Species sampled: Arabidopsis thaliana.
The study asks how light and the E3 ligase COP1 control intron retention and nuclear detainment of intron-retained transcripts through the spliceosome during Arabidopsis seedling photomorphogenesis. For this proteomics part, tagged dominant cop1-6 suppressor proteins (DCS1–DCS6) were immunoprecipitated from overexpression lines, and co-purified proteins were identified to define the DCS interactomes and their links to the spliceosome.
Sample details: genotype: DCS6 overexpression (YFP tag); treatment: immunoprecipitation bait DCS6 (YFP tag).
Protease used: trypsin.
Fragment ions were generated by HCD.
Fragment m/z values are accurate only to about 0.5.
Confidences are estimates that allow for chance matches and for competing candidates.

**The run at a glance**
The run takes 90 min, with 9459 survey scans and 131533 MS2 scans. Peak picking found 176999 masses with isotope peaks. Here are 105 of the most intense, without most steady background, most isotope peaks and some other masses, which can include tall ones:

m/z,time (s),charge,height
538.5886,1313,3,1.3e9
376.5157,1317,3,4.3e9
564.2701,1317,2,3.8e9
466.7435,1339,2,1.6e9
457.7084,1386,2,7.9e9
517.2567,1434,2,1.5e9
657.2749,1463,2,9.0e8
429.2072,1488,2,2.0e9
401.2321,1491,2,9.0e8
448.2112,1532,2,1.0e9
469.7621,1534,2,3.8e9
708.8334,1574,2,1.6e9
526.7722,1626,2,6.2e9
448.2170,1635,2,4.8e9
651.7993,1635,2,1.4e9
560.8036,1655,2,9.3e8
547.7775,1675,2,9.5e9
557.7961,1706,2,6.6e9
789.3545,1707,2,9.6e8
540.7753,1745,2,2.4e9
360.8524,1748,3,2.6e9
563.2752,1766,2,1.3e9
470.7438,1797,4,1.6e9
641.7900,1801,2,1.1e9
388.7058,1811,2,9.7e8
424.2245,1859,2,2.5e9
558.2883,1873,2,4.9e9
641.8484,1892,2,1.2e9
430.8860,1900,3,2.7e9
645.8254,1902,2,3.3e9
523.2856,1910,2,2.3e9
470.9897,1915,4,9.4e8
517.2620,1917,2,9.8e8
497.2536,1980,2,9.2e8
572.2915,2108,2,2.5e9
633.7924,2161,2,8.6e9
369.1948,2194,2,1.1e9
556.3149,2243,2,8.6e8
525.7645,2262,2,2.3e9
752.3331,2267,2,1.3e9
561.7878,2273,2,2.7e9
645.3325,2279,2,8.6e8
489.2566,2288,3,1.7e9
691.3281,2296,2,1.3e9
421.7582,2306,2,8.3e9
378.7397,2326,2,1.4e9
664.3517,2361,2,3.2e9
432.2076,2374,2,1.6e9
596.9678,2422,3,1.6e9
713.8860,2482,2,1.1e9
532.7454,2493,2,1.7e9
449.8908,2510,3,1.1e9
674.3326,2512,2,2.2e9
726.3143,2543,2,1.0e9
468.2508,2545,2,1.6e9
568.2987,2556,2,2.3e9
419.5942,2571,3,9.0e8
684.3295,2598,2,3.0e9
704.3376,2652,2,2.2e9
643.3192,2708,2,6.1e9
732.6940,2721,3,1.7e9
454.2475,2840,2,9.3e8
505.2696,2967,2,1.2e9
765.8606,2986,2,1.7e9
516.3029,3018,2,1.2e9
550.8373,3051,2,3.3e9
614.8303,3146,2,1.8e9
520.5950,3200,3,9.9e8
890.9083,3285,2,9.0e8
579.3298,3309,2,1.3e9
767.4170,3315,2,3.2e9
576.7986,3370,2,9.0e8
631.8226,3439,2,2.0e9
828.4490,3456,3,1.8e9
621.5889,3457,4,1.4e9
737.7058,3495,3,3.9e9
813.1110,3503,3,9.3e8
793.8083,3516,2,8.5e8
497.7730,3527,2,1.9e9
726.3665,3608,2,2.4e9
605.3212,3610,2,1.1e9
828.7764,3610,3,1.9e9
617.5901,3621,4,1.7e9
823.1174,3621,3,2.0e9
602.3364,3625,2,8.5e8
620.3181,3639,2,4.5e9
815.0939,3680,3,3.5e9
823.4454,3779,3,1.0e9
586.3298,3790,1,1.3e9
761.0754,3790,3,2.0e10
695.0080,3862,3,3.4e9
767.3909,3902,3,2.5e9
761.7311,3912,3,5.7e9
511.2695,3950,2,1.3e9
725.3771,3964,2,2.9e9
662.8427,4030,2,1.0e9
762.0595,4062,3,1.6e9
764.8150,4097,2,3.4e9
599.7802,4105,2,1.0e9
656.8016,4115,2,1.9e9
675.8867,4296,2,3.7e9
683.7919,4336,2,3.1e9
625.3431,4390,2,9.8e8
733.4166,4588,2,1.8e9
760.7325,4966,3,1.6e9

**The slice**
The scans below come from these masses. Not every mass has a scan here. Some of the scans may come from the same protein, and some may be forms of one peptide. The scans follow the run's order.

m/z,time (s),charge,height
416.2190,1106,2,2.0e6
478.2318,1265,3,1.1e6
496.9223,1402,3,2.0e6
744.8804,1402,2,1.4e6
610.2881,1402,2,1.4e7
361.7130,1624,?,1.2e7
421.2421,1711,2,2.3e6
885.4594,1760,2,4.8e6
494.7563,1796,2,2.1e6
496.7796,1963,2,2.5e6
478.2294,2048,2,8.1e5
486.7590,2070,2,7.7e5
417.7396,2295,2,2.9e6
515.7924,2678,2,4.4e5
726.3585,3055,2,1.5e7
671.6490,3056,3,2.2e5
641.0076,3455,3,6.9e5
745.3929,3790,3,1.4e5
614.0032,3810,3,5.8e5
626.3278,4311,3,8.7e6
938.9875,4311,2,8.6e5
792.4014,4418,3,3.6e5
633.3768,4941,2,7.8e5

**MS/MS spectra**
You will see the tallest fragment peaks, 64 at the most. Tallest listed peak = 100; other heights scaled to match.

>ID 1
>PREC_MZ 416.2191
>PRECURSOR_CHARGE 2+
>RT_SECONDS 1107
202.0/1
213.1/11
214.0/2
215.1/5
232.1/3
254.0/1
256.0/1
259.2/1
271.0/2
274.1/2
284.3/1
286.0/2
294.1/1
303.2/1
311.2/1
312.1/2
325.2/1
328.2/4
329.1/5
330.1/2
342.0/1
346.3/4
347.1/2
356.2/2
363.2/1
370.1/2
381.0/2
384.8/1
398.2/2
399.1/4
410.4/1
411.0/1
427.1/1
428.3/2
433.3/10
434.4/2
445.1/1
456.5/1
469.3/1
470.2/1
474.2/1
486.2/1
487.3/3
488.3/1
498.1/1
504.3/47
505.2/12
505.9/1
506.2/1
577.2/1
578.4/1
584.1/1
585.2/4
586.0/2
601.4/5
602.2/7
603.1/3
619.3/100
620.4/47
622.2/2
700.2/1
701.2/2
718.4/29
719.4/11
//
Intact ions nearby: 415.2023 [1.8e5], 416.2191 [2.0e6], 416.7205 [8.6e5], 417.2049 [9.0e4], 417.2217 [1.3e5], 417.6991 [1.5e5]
Likeliest peptide: IVDASNGR (secure)
Source protein: Cytochrome f (petA, P56771)
Fragment matches: 213.1 is b2 | 215.1 is y2-17 | 232.1 is y2 | 329.1 is y3-17 | 346.3 is y3 | 399.1 is b4 | 433.3 is y4 | 434.4 is y4+i | 487.3 is y5-17 | 504.3 is y5 | 505.2 is y5+i | 601.4 is y6-18 | 602.2 is y6-17 | 603.1 is y6-17+i | 619.3 is y6 | 620.4 is y6+i | 718.4 is y7 | 719.4 is y7+i

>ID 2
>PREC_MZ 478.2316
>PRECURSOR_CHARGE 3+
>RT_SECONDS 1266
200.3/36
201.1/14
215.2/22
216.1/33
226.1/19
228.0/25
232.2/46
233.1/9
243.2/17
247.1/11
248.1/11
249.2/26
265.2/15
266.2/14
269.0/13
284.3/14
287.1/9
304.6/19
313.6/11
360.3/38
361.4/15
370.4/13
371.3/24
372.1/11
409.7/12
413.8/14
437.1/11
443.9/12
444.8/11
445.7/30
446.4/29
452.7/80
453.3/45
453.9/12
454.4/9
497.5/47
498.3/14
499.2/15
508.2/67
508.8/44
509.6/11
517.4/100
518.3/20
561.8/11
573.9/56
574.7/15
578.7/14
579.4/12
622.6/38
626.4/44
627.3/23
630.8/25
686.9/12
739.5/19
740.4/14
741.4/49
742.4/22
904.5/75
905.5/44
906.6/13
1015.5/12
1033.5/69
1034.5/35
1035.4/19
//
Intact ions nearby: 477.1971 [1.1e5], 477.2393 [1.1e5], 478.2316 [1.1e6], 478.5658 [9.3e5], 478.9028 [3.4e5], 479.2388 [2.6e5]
Likeliest peptide: ATNIEYDEHKGR (secure)
Source protein: Putative elongation factor TypA-like SVR3, chloroplastic (SVR3, F4K410)
Fragment matches: 215.2 is y2-17 | 232.2 is y2 | 249.2 is y4^2 | 287.1 is b3 | 360.3 is y3 | 371.3 is y6^2 | 452.7 is y7^2 | 497.5 is y4 | 498.3 is y4+i | 517.4 is y8^2 | 573.9 is y9^2 | 626.4 is y5 | 627.3 is y5+i | 630.8 is y10^2 | 741.4 is y6 | 742.4 is y6+i | 904.5 is y7 | 905.5 is y7+i | 1015.5 is y8-18 | 1033.5 is y8 | 1034.5 is y8+i

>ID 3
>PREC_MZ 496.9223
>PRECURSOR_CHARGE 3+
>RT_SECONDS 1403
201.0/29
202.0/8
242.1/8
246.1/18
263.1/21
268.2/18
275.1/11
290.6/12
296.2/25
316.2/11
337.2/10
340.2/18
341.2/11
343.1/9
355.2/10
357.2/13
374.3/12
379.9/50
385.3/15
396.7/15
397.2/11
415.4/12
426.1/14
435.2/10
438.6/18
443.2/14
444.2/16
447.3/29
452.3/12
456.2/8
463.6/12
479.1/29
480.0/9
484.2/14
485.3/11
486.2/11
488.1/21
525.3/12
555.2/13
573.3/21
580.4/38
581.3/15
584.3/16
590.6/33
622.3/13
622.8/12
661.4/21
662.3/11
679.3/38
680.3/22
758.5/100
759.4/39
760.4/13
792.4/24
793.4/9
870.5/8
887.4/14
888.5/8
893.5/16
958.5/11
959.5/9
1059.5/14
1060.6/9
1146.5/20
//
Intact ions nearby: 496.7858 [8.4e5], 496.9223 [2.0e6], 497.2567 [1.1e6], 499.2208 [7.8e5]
Likeliest peptide: SASPSTAEPASEVKK (secure)
Source protein: Putative elongation factor TypA-like SVR3, chloroplastic (SVR3, F4K410)
Fragment matches: 246.1 is b3 | 275.1 is y2 | 343.1 is b4 | 357.2 is b8-18^2 or y3-17 | 374.3 is y3 | 379.9 is y7^2 | 590.6 is y5 | 622.3 is y12^2 | 661.4 is y6 | 662.3 is y6+i | 758.5 is y7 | 759.4 is y7+i | 887.4 is y8 | 888.5 is y8+i | 958.5 is y9 | 1059.5 is y10 | 1060.6 is y10+i | 1146.5 is y11

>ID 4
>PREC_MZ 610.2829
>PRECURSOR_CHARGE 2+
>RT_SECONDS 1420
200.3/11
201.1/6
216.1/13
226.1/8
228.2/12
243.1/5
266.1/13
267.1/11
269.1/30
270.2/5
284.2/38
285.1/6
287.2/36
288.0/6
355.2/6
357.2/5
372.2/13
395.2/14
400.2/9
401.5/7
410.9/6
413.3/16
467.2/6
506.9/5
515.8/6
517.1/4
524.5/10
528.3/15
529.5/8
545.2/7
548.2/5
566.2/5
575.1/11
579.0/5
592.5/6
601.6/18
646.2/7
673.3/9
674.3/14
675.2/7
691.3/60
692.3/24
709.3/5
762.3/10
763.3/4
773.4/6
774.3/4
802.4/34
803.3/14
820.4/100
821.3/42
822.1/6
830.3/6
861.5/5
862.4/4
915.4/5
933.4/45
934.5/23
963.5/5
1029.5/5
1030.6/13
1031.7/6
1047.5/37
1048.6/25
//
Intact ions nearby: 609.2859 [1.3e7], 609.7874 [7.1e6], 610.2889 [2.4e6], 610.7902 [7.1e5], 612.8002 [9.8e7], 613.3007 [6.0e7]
Against scan 2, the neutral mass is about 213.12 Da lighter. The peaks in common include that scan's b3. Moved by the same mass: that scan's y4 to 284.2 (y2 here), y5 to 413.3 (y3 here), y6 to 528.3 (y4 here), y7 to 691.3 (y5 here), y8 to 820.4 (y6 here).
Likeliest peptide: ATNIEYDEHK (secure)
Source protein: Putative elongation factor TypA-like SVR3, chloroplastic (SVR3, F4K410)
Fragment matches: 266.1 is y2-18 | 269.1 is b3-18 | 284.2 is y2 | 287.2 is b3 | 372.2 is a4 | 395.2 is y3-18 | 400.2 is b4 | 413.3 is y3 | 467.2 is y7^2 | 524.5 is y8^2 | 528.3 is y4 | 575.1 is y9^2 | 673.3 is y5-18 | 674.3 is y5-17 or b6-18 | 691.3 is y5 | 820.4 is y6 | 821.3 is y6+i | 915.4 is y7-18 | 933.4 is y7 | 934.5 is y7+i | 1029.5 is y8-18 | 1030.6 is y8-17 | 1031.7 is y8-17+i | 1047.5 is y8 | 1048.6 is y8+i

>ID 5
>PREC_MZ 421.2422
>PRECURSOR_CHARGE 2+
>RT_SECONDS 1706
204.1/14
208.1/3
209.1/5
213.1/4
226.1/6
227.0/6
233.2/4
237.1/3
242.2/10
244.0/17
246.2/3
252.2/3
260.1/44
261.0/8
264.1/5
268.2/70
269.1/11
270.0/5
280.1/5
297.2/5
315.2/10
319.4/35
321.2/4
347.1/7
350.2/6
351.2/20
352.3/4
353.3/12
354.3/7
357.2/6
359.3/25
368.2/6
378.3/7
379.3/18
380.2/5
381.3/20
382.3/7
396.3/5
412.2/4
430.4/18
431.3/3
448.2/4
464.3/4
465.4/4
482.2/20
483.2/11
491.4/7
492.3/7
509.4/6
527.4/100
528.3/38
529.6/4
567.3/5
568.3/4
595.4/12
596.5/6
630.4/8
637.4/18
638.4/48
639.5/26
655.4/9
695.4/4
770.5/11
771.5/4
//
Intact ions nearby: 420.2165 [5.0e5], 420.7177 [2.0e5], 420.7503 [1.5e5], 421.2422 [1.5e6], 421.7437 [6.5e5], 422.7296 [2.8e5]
Likeliest peptide: ADQPAVLK (secure)
Source protein: F14L17.11 protein (F14L17.11, Q9M9S8)
Fragment matches: 242.2 is y2-18 | 260.1 is y2 | 297.2 is b3-18 | 315.2 is b3 | 359.3 is y3 | 430.4 is y4 | 431.3 is y4+i | 465.4 is b5-18 | 527.4 is y5 | 528.3 is y5+i | 655.4 is y6 | 695.4 is b7 | 770.5 is y7 | 771.5 is y7+i

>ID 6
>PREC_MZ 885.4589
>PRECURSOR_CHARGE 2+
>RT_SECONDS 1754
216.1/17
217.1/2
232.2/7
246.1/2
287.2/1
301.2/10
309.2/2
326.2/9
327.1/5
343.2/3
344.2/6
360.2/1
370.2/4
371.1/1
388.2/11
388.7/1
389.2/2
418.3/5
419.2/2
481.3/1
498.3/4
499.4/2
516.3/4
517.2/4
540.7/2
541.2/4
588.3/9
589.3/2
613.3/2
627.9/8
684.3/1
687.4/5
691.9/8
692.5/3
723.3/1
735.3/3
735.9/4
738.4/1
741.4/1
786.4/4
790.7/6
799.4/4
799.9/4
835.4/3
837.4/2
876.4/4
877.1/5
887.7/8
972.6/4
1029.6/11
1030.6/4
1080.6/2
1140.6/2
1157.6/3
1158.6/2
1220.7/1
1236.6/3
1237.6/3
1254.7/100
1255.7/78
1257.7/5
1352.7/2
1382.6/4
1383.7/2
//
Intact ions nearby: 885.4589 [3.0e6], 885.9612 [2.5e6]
Likeliest peptide: TAQSKPQGGEVVAVGEGR (secure)
Source protein: 20 kDa chaperonin, chloroplastic (CPN20, O65282)
Fragment matches: 232.2 is y2 | 301.2 is b3 | 343.2 is y3-18 | 344.2 is y3-17 | 370.2 is b4-18 | 371.1 is b4-18+i | 388.2 is b4 | 418.3 is y4 | 419.2 is y4+i | 498.3 is b5-18 | 499.4 is b5-18+i | 516.3 is b5 | 588.3 is y6 | 589.3 is y6+i | 687.4 is y7 | 691.9 is y14^2 | 741.4 is b7 | 786.4 is y8 | 799.4 is y16^2 | 972.6 is y10 | 1029.6 is y11 | 1030.6 is y11+i | 1157.6 is y12 | 1158.6 is y12+i | 1237.6 is y13-17 | 1254.7 is y13 | 1255.7 is y13+i | 1352.7 is b14 | 1382.6 is y14 | 1383.7 is y14+i

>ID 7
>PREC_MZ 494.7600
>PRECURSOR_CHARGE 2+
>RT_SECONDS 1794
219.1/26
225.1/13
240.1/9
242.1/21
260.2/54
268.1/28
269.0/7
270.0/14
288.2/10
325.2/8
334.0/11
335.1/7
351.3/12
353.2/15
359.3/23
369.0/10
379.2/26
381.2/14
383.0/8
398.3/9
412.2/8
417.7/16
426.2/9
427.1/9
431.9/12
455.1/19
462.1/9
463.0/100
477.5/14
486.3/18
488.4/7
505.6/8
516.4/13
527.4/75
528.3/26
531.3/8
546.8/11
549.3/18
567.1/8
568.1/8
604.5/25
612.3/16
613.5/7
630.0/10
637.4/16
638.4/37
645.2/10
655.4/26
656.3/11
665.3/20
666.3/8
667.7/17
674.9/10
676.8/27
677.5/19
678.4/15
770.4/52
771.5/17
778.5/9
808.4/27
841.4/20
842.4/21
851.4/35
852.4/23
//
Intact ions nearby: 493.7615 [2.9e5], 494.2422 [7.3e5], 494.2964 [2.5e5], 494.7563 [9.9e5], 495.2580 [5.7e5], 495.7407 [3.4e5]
Against scan 5, the neutral mass is about 147.04 Da heavier. Shared peaks include that scan's y2, y3, y5, y6 and y7. Moved by the same mass: that scan's b3 to 462.1 (b4 here), b7 to 842.4 (b8 here).
Likeliest peptide: M(ox)ADQPAVLK (secure)
Source protein: F14L17.11 protein (F14L17.11, Q9M9S8)
Fragment matches: 219.1 is b2 | 260.2 is y2 | 334.0 is b3 | 359.3 is y3 | 462.1 is b4 | 527.4 is y5 | 528.3 is y5+i | 612.3 is b6-18 | 613.5 is b6-18+i | 638.4 is y6-17 | 655.4 is y6 | 656.3 is y6+i | 770.4 is y7 | 771.5 is y7+i | 841.4 is y8 | 842.4 is b8

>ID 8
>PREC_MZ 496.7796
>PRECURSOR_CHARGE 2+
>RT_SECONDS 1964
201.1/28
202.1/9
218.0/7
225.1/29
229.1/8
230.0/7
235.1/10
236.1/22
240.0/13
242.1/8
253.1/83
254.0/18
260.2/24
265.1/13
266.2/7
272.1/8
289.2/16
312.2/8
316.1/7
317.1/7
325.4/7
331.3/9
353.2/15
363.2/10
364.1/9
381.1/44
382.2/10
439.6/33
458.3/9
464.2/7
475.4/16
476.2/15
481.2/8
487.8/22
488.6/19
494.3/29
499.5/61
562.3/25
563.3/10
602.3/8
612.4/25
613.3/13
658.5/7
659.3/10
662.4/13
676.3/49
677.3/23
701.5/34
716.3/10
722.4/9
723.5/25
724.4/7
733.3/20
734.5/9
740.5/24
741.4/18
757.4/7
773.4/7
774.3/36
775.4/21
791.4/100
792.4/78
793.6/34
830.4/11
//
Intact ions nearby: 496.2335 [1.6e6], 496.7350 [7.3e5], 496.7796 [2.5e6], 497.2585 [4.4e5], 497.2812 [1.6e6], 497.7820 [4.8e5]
Likeliest peptide: DHQLPAALK (secure)
Source protein: Phragmoplastin DRP1C (DRP1C, Q8LF21)
Fragment matches: 225.1 is a2 | 235.1 is b2-18 | 253.1 is b2 | 260.2 is y2 | 331.3 is y3 | 353.2 is a3 | 363.2 is b3-18 | 381.1 is b3 | 382.2 is b3+i | 439.6 is y8^2 | 481.2 is y5-18 | 487.8 is precursor-18^2 | 494.3 is b4 | 499.5 is y5 | 612.4 is y6 | 613.3 is y6+i | 662.4 is b6 | 716.3 is b7-17 | 723.5 is y7-17 | 724.4 is y7-17+i | 733.3 is b7 | 734.5 is b7+i | 740.5 is y7

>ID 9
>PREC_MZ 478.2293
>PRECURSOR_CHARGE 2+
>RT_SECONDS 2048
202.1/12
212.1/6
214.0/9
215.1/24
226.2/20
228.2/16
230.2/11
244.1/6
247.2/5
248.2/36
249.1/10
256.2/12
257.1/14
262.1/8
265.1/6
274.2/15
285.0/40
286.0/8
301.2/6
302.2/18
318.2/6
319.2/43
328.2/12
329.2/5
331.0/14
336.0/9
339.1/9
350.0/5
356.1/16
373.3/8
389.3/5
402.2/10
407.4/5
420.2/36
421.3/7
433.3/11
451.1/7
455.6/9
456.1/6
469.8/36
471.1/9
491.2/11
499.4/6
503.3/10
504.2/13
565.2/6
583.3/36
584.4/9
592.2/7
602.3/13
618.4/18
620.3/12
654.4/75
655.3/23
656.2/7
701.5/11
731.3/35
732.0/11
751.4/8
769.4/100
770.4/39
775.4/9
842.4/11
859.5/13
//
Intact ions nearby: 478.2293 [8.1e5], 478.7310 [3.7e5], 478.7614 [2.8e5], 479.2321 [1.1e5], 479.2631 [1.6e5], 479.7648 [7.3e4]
Likeliest peptide: WDAYTATK (secure)
Source protein: UDP-glucose 6-dehydrogenase 3 (UGD3, Q9LF33)
Fragment matches: 230.2 is y2-18 | 248.2 is y2 | 301.2 is y3-18 | 302.2 is b2 | 319.2 is y3 | 402.2 is y4-18 | 420.2 is y4 | 421.3 is y4+i | 565.2 is y5-18 | 583.3 is y5 | 584.4 is y5+i | 654.4 is y6 | 655.3 is y6+i | 751.4 is y7-18 | 769.4 is y7 | 770.4 is y7+i

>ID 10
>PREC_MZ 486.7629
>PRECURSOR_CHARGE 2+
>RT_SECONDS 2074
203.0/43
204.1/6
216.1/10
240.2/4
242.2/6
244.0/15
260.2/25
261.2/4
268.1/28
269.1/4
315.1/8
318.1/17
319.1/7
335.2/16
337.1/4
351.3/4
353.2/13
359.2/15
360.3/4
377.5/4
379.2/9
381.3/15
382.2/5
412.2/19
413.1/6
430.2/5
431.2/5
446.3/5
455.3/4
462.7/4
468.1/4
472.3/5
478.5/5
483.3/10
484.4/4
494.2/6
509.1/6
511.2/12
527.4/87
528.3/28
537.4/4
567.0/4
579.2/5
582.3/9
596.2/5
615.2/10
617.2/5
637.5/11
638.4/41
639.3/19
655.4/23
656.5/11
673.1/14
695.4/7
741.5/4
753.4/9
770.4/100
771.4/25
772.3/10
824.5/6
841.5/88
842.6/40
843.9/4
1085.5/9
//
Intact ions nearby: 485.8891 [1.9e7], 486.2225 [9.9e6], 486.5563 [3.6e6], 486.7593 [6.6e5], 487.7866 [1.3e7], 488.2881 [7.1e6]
Relative to scan 7, the neutral mass is about 15.99 Da lighter. Shared peaks include scan 7's y2, y3, y5, y6, y7 and y8. Shifted by that mass: that scan's b2 to 203.0, b3 to 318.1, b4 to 446.3.
Likeliest peptide: MADQPAVLK (secure)
Source protein: F14L17.11 protein (F14L17.11, Q9M9S8)
Fragment matches: 203.0 is b2 | 216.1 is y4^2 | 242.2 is y2-18 | 260.2 is y2 | 318.1 is b3 | 359.2 is y3 | 360.3 is y3+i | 412.2 is y8-18^2 or y4-18 | 446.3 is b4 | 527.4 is y5 | 528.3 is y5+i | 596.2 is b6-18 | 638.4 is y6-17 | 639.3 is y6-17+i | 655.4 is y6 | 656.5 is y6+i | 695.4 is b7-18 | 753.4 is y7-17 | 770.4 is y7 | 771.4 is y7+i | 824.5 is y8-17 | 841.5 is y8 | 842.6 is y8+i

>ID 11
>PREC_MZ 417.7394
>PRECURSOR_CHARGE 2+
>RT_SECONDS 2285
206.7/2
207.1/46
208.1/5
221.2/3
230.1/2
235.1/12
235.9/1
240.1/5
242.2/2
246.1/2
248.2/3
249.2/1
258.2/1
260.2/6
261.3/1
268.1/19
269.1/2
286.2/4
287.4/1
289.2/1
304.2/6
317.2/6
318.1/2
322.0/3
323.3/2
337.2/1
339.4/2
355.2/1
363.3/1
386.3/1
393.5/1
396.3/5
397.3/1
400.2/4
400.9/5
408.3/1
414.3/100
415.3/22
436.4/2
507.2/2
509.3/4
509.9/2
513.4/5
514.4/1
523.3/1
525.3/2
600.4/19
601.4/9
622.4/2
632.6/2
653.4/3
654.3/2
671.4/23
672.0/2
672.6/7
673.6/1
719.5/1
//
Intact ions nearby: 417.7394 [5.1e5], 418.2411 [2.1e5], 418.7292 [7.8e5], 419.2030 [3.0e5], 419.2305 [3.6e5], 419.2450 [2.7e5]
Likeliest peptide: YASVPGLK (secure)
Source protein: Pyruvate dehydrogenase E1 component subunit beta-1, mitochondrial (PDH2, Q38799)
Fragment matches: 207.1 is a2 | 235.1 is b2 | 242.2 is y2-18 | 260.2 is y2 | 304.2 is b3-18 | 317.2 is y3 | 322.0 is b3 | 396.3 is y4-18 | 397.3 is y4-18+i | 414.3 is y4 | 415.3 is y4+i | 513.4 is y5 | 514.4 is y5+i | 600.4 is y6 | 601.4 is y6+i | 653.4 is y7-18 | 671.4 is y7

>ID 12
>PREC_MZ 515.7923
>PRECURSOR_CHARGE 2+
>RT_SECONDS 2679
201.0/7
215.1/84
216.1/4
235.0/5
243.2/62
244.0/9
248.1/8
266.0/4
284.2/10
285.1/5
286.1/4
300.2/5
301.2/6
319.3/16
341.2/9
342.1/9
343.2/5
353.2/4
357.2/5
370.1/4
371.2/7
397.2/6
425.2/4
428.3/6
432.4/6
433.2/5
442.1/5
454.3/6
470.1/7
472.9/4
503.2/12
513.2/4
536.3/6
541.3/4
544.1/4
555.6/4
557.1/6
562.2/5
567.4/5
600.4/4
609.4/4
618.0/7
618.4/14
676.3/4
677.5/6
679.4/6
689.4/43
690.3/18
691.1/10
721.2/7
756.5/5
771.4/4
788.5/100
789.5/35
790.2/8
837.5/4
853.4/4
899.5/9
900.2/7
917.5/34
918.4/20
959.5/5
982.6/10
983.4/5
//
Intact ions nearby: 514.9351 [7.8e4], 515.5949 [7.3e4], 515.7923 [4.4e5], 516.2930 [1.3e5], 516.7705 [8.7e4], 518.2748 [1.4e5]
Likeliest peptide: IEVADALATK (secure)
Source protein: BLOC-1-related complex subunit 5 (At5g66290, A0A1P8BC04)
Fragment matches: 215.1 is a2 | 243.2 is b2 | 248.1 is y2 | 319.3 is y3 | 432.4 is y4 | 503.2 is y5 | 600.4 is y6-18 | 618.4 is y6 | 689.4 is y7 | 690.3 is y7+i | 771.4 is y8-17 | 788.5 is y8 | 789.5 is y8+i | 899.5 is y9-18 | 917.5 is y9 | 918.4 is y9+i

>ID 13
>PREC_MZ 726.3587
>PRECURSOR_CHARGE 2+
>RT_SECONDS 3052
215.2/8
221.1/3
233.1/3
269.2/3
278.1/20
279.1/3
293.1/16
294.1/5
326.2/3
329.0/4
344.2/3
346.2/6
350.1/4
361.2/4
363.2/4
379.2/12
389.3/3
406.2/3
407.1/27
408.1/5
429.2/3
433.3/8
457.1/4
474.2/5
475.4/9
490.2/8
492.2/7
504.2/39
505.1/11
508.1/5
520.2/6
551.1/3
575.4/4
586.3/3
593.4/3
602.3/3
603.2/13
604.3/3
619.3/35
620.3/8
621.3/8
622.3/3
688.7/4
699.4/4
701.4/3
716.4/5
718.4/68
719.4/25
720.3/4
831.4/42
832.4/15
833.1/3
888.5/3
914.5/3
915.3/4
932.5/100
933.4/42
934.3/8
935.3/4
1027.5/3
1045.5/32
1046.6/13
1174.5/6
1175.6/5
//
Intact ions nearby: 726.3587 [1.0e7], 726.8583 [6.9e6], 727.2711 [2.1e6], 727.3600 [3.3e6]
Against scan 1, the neutral mass is about 620.28 Da heavier. The peaks in common include scan 1's y3, y4, y5, y6 and y7.
Likeliest peptide: GGYEITIVDASNGR (secure)
Source protein: Cytochrome f (petA, P56771)
Fragment matches: 215.2 is y2-17 | 278.1 is b3 | 346.2 is y3 | 379.2 is a4 | 407.1 is b4 | 408.1 is b4+i | 433.3 is y4 | 492.2 is a5 | 504.2 is y5 | 505.1 is y5+i | 520.2 is b5 | 593.4 is a6 | 602.3 is y6-17 | 603.2 is b6-18 | 604.3 is b6-18+i | 619.3 is y6 | 620.3 is y6+i | 621.3 is b6 | 622.3 is b6+i | 701.4 is y7-17 | 716.4 is b7-18 | 718.4 is y7 | 719.4 is y7+i | 831.4 is y8 | 832.4 is y8+i | 914.5 is y9-18 | 915.3 is y9-17 | 932.5 is y9 | 933.4 is y9+i | 1027.5 is y10-18 | 1045.5 is y10 | 1046.6 is y10+i | 1174.5 is y11 | 1175.6 is y11+i

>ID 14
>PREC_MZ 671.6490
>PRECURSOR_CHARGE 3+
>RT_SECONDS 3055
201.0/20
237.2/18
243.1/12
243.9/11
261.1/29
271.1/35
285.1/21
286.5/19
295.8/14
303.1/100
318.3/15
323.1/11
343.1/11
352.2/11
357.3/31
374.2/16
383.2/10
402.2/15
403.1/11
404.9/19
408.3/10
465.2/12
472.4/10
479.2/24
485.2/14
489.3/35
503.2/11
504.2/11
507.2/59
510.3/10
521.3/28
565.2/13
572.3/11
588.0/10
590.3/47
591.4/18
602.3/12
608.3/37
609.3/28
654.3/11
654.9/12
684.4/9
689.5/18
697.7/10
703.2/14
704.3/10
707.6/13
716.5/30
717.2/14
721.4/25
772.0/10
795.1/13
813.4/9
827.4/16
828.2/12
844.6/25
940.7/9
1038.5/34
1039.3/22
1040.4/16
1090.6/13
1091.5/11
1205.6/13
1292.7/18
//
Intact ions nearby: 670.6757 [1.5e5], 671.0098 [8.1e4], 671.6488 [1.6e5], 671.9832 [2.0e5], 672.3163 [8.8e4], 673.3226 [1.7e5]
Likeliest peptide: HGAGPTSLSDDMQNLDINK (secure)
Source protein: Ubiquitin-like modifier-activating enzyme atg7 (ATG7, Q94CD5)
Fragment matches: 261.1 is y2 | 323.1 is b4 | 357.3 is y3-17 | 374.2 is y3 | 402.2 is b5-18 | 404.9 is b9^2 | 489.3 is y4 | 521.3 is b6 | 590.3 is b7-18 | 591.4 is b7-18+i | 602.3 is y5 | 608.3 is b7 | 716.5 is y6 | 721.4 is b8 | 827.4 is y7-17 | 844.6 is y7 | 1038.5 is b11 | 1039.3 is b11+i | 1090.6 is y9 | 1091.5 is y9+i | 1205.6 is y10 | 1292.7 is y11

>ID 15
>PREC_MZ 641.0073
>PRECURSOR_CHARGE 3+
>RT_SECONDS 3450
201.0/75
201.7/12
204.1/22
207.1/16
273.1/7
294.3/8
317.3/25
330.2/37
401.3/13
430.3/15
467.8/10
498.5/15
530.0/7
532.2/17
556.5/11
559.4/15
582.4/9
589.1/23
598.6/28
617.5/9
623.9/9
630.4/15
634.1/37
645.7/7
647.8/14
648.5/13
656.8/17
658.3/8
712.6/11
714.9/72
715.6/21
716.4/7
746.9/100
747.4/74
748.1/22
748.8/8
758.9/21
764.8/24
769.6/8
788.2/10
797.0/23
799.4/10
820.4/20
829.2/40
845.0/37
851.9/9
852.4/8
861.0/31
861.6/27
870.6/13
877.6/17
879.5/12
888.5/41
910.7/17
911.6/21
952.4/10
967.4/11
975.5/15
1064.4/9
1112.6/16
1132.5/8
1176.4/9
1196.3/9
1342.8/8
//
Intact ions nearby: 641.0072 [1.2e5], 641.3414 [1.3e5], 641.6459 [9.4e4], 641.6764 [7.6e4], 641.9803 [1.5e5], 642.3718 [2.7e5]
Likeliest peptide: TVEVPEAHM(ox)GPVVELLGK (secure)
Source protein: Putative elongation factor TypA-like SVR3, chloroplastic (SVR3, F4K410)
Fragment matches: 201.0 is b2 | 204.1 is y2 | 317.3 is y3 | 330.2 is b3 | 401.3 is a4 | 430.3 is y4 | 530.0 is y10^2 | 559.4 is y5 | 598.6 is y11^2 | 634.1 is y12^2 | 658.3 is y6 | 861.0 is y16^2 | 910.7 is y17^2 | 911.6 is y9

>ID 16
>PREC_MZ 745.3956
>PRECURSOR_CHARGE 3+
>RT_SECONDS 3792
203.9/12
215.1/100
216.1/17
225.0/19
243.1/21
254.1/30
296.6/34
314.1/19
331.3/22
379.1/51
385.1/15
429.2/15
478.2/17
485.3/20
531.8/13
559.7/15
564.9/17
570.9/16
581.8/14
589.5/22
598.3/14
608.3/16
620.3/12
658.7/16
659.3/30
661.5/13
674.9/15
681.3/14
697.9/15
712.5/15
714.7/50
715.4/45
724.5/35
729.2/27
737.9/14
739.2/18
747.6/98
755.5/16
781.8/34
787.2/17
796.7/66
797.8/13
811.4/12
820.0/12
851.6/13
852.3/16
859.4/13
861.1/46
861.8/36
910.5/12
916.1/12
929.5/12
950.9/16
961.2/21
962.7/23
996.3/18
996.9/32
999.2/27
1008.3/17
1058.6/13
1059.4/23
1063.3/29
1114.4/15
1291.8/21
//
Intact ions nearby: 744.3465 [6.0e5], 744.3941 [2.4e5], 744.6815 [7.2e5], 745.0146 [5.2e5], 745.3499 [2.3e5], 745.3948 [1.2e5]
Relative to scan 15, this peptide measures about 313.16 Da heavier. The peaks in common include that scan's y2, y11^2, y16^2 and y17^2.
Likeliest peptide: EIATVEVPEAHM(ox)GPVVELLGK (secure)
Source protein: Putative elongation factor TypA-like SVR3, chloroplastic (SVR3, F4K410)
Fragment matches: 203.9 is y2 | 215.1 is a2 | 243.1 is b2 | 314.1 is b3 | 379.1 is y7^2 | 598.3 is y11^2 | 796.7 is y15^2 | 861.1 is y16^2 | 910.5 is y17^2 | 961.2 is y18^2 | 996.9 is y19^2 | 1058.6 is y10

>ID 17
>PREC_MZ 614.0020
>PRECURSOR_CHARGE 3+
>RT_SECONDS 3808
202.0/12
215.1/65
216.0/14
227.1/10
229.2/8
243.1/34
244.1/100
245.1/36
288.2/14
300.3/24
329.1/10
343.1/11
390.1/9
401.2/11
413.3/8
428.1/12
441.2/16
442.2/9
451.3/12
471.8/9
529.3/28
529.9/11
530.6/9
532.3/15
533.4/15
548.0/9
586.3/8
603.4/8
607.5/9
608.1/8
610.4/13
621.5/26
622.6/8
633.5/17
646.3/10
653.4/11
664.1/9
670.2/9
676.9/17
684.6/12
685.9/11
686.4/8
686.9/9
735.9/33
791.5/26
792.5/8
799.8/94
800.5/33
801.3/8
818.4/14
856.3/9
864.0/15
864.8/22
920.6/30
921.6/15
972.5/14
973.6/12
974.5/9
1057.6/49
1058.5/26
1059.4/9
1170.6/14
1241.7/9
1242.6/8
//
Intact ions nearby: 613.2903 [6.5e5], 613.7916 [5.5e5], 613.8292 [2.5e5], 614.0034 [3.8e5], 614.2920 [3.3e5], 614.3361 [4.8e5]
Likeliest peptide: LEGAVEAIHENLIYLR (probable); else LEGAVEAIHENILYLR (outside chance)
Source protein: Transmembrane emp24 domain-containing protein p24delta4 (CYB, Q9FVU0) (or a close relative)
Fragment matches, taking the likeliest candidate: 215.1 is a2 | 243.1 is b2 | 288.2 is y2 | 300.3 is b3 or b6^2 | 451.3 is y3 | 529.3 is y8^2 | 586.3 is y9^2 | 608.1 is precursor-18^3 | 621.5 is y10^2 | 670.2 is b7 | 685.9 is y11^2 | 735.9 is y12^2 | 791.5 is y6 | 792.5 is y6+i | 799.8 is y14^2 | 864.0 is y15^2 | 920.6 is y7 | 921.6 is y7+i | 1057.6 is y8 | 1058.5 is y8+i | 1170.6 is y9 | 1241.7 is y10 | 1242.6 is y10+i

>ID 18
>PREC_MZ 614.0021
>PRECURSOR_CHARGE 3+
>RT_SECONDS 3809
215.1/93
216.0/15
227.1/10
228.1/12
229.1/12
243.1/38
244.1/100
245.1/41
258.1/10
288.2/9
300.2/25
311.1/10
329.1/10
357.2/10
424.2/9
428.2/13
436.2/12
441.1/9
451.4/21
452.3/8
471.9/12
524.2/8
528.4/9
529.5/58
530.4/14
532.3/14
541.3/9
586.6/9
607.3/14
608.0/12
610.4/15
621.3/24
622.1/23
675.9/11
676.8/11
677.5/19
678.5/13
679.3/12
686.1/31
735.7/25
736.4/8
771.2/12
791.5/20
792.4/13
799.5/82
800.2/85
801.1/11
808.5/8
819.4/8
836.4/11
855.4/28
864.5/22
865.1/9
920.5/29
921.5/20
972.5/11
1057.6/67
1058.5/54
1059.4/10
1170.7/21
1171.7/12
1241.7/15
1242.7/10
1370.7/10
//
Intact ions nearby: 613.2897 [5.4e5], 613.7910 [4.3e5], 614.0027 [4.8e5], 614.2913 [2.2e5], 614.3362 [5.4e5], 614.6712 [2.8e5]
The same precursor as scan 17 and at about the same time. Recurring here: that scan's y8, y8^2, y9, y10, y10^2, y11^2, y12^2 and y14^2.
Likeliest peptide: LEGAVEAIHENLIYLR (probable); else LEGAVEAIHENILYLR (outside chance)
Source protein: Transmembrane emp24 domain-containing protein p24delta4 (CYB, Q9FVU0) (or a close relative)
Fragment matches, taking the likeliest candidate: 215.1 is a2 | 243.1 is b2 | 288.2 is y2 | 300.2 is b3 | 451.4 is y3 | 452.3 is y3+i | 529.5 is y8^2 | 608.0 is precursor-18^3 | 621.3 is y10^2 | 677.5 is y5 | 686.1 is y11^2 | 735.7 is y12^2 | 771.2 is y13^2 | 791.5 is y6 | 792.4 is y6+i | 799.5 is y14^2 | 920.5 is y7 or b9 | 1057.6 is y8 | 1058.5 is y8+i | 1170.7 is y9 | 1171.7 is y9+i | 1241.7 is y10 | 1242.7 is y10+i | 1370.7 is y11

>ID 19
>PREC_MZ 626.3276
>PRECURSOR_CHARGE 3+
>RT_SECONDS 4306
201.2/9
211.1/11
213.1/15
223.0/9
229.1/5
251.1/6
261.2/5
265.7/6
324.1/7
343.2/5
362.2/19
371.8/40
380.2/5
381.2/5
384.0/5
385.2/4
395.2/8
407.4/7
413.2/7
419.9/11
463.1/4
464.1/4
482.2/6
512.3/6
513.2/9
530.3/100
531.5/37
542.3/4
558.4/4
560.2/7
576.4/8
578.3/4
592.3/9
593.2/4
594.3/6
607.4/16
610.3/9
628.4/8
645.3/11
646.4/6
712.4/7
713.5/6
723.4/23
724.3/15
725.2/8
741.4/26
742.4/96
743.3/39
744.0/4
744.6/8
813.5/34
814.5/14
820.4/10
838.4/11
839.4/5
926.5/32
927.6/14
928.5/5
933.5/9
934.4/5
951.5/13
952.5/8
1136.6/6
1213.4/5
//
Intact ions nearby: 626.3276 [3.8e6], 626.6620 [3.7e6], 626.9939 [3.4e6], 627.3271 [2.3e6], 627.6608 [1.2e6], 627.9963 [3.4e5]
Likeliest peptide: YSEITFPILAPDPATNK (secure)
Source protein: Cytochrome f (petA, P56771)
Fragment matches: 223.0 is a2 | 251.1 is b2 | 261.2 is y2 | 265.7 is y5^2 | 362.2 is y3 | 371.8 is y7^2 | 380.2 is b3 | 407.4 is y8^2 | 419.9 is b7^2 | 512.3 is y5-18 | 513.2 is y5-17 | 530.3 is y5 | 531.5 is y5+i | 576.4 is b5-18 | 594.3 is b5 | 628.4 is y6-17 | 645.3 is y6 | 646.4 is y6+i | 741.4 is b6 | 742.4 is y7 | 743.3 is y7+i | 813.5 is y8 | 814.5 is y8+i | 820.4 is b7-18 | 838.4 is b7 | 839.4 is b7+i | 926.5 is y9 | 927.6 is y9+i | 933.5 is b8-18 | 934.4 is b8-18+i | 951.5 is b8 | 952.5 is b8+i | 1136.6 is y11

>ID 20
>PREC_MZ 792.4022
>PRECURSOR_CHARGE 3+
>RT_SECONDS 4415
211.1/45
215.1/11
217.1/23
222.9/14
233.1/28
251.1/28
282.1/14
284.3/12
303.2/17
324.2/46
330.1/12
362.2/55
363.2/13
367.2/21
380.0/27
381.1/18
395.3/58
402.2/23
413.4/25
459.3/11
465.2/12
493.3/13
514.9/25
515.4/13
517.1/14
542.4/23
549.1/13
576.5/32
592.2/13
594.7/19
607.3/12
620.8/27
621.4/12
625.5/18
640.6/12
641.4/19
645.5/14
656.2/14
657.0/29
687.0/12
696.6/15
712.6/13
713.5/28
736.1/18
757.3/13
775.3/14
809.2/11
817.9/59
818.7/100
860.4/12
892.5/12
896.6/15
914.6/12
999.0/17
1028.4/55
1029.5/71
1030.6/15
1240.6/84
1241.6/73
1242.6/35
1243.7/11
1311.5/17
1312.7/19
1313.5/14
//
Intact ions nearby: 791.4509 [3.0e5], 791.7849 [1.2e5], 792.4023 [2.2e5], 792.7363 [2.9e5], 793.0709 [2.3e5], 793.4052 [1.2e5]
Against scan 19, the neutral mass is about 498.22 Da heavier. Shared peaks include that scan's b2. Moved by the same mass, divided by the ion's charge: that scan's y3 to 860.4 (y7 here), y5 to 1028.4 (y9 here), y5^2 to 514.9 (y9^2 here), y7 to 1240.6 (y11 here), y7^2 to 620.8 (y11^2 here).
Likeliest peptide: YSEITFPILAPDPATNKDVHF (secure)
Source protein: Cytochrome f (petA, P56771)
Fragment matches: 233.1 is b2-18 | 251.1 is b2 | 303.2 is y2 | 402.2 is y3 | 465.2 is a4 | 493.3 is b4 | 514.9 is y9^2 | 517.1 is y4 | 620.8 is y11^2 | 645.5 is y5 | 656.2 is y12^2 | 809.2 is b15^2 or y15-18^2 | 817.9 is y15^2 | 860.4 is y7 | 1028.4 is y9 | 1240.6 is y11 | 1241.6 is y11+i | 1311.5 is y12

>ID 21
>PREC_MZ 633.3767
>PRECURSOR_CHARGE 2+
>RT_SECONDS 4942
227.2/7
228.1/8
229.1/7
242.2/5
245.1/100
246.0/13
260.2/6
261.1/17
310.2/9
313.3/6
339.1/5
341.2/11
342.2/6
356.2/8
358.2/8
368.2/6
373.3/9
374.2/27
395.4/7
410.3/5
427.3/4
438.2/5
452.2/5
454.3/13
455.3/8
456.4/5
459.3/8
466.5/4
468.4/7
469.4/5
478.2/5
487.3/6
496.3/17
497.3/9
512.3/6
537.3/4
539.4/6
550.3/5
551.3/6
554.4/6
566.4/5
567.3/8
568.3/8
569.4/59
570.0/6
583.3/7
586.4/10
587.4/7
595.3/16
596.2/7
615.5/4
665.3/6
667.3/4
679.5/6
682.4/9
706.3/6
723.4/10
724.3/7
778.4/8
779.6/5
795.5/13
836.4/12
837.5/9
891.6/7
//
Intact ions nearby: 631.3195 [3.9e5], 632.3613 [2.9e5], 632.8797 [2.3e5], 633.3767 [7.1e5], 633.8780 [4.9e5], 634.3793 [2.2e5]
Likeliest peptide: GALNVGAVLILPE (secure)
Source protein: Cytochrome f (petA, P56771)
Fragment matches: 242.2 is b3 | 245.1 is y2 | 339.1 is b4-17 | 341.2 is y3-17 | 356.2 is b4 | 358.2 is y3 | 427.3 is a5 | 438.2 is b5-17 | 455.3 is b5 | 512.3 is b6 | 583.3 is b7 | 682.4 is b8 | 778.4 is b9-17 | 779.6 is b9-17+i | 795.5 is b9 | 891.6 is b10-17

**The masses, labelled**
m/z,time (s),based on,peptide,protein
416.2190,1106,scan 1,IVDASNGR,petA
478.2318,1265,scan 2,ATNIEYDEHKGR,SVR3
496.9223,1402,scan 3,SASPSTAEPASEVKK,SVR3
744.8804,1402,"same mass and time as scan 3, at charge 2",SASPSTAEPASEVKK,SVR3
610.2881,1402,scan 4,ATNIEYDEHK,SVR3
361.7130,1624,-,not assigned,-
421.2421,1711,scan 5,ADQPAVLK,F14L17.11
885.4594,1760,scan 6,TAQSKPQGGEVVAVGEGR,CPN20
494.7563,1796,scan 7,M(ox)ADQPAVLK,F14L17.11
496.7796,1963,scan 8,DHQLPAALK,DRP1C
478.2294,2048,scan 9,WDAYTATK,UGD3
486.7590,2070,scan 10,MADQPAVLK,F14L17.11
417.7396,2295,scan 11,YASVPGLK,PDH2
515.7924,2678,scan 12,IEVADALATK,BLOC-1-related complex subunit 5 (A0A1P8BC04)
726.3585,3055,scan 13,GGYEITIVDASNGR,petA
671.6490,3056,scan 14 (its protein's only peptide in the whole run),HGAGPTSLSDDMQNLDINK,ATG7 (rests on one peptide)
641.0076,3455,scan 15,TVEVPEAHM(ox)GPVVELLGK,SVR3
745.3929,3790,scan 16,EIATVEVPEAHM(ox)GPVVELLGK,SVR3
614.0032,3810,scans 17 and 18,LEGAVEAIHENLIYLR,CYB (or a close relative)
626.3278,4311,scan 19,YSEITFPILAPDPATNK,petA
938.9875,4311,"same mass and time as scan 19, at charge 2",YSEITFPILAPDPATNK,petA
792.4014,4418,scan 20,YSEITFPILAPDPATNKDVHF,petA
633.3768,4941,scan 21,GALNVGAVLILPE,petA

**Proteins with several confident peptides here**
- Scans 1, 13, 19, 20 and 21: 5 peptides of Cytochrome f (petA, P56771). These scans cover residues 102-114, 158-178 and 223-236 of its 320 residues.
- Scans 2, 3, 4, 15 and 16: 5 peptides of Putative elongation factor TypA-like SVR3, chloroplastic (SVR3, F4K410). These scans cover residues 59-73, 286-297 and 478-498 of its 675 residues.
- Scans 5, 7 and 10: 2 peptides of F14L17.11 protein (F14L17.11, Q9M9S8). These scans cover residues 416-424 of its 431 residues.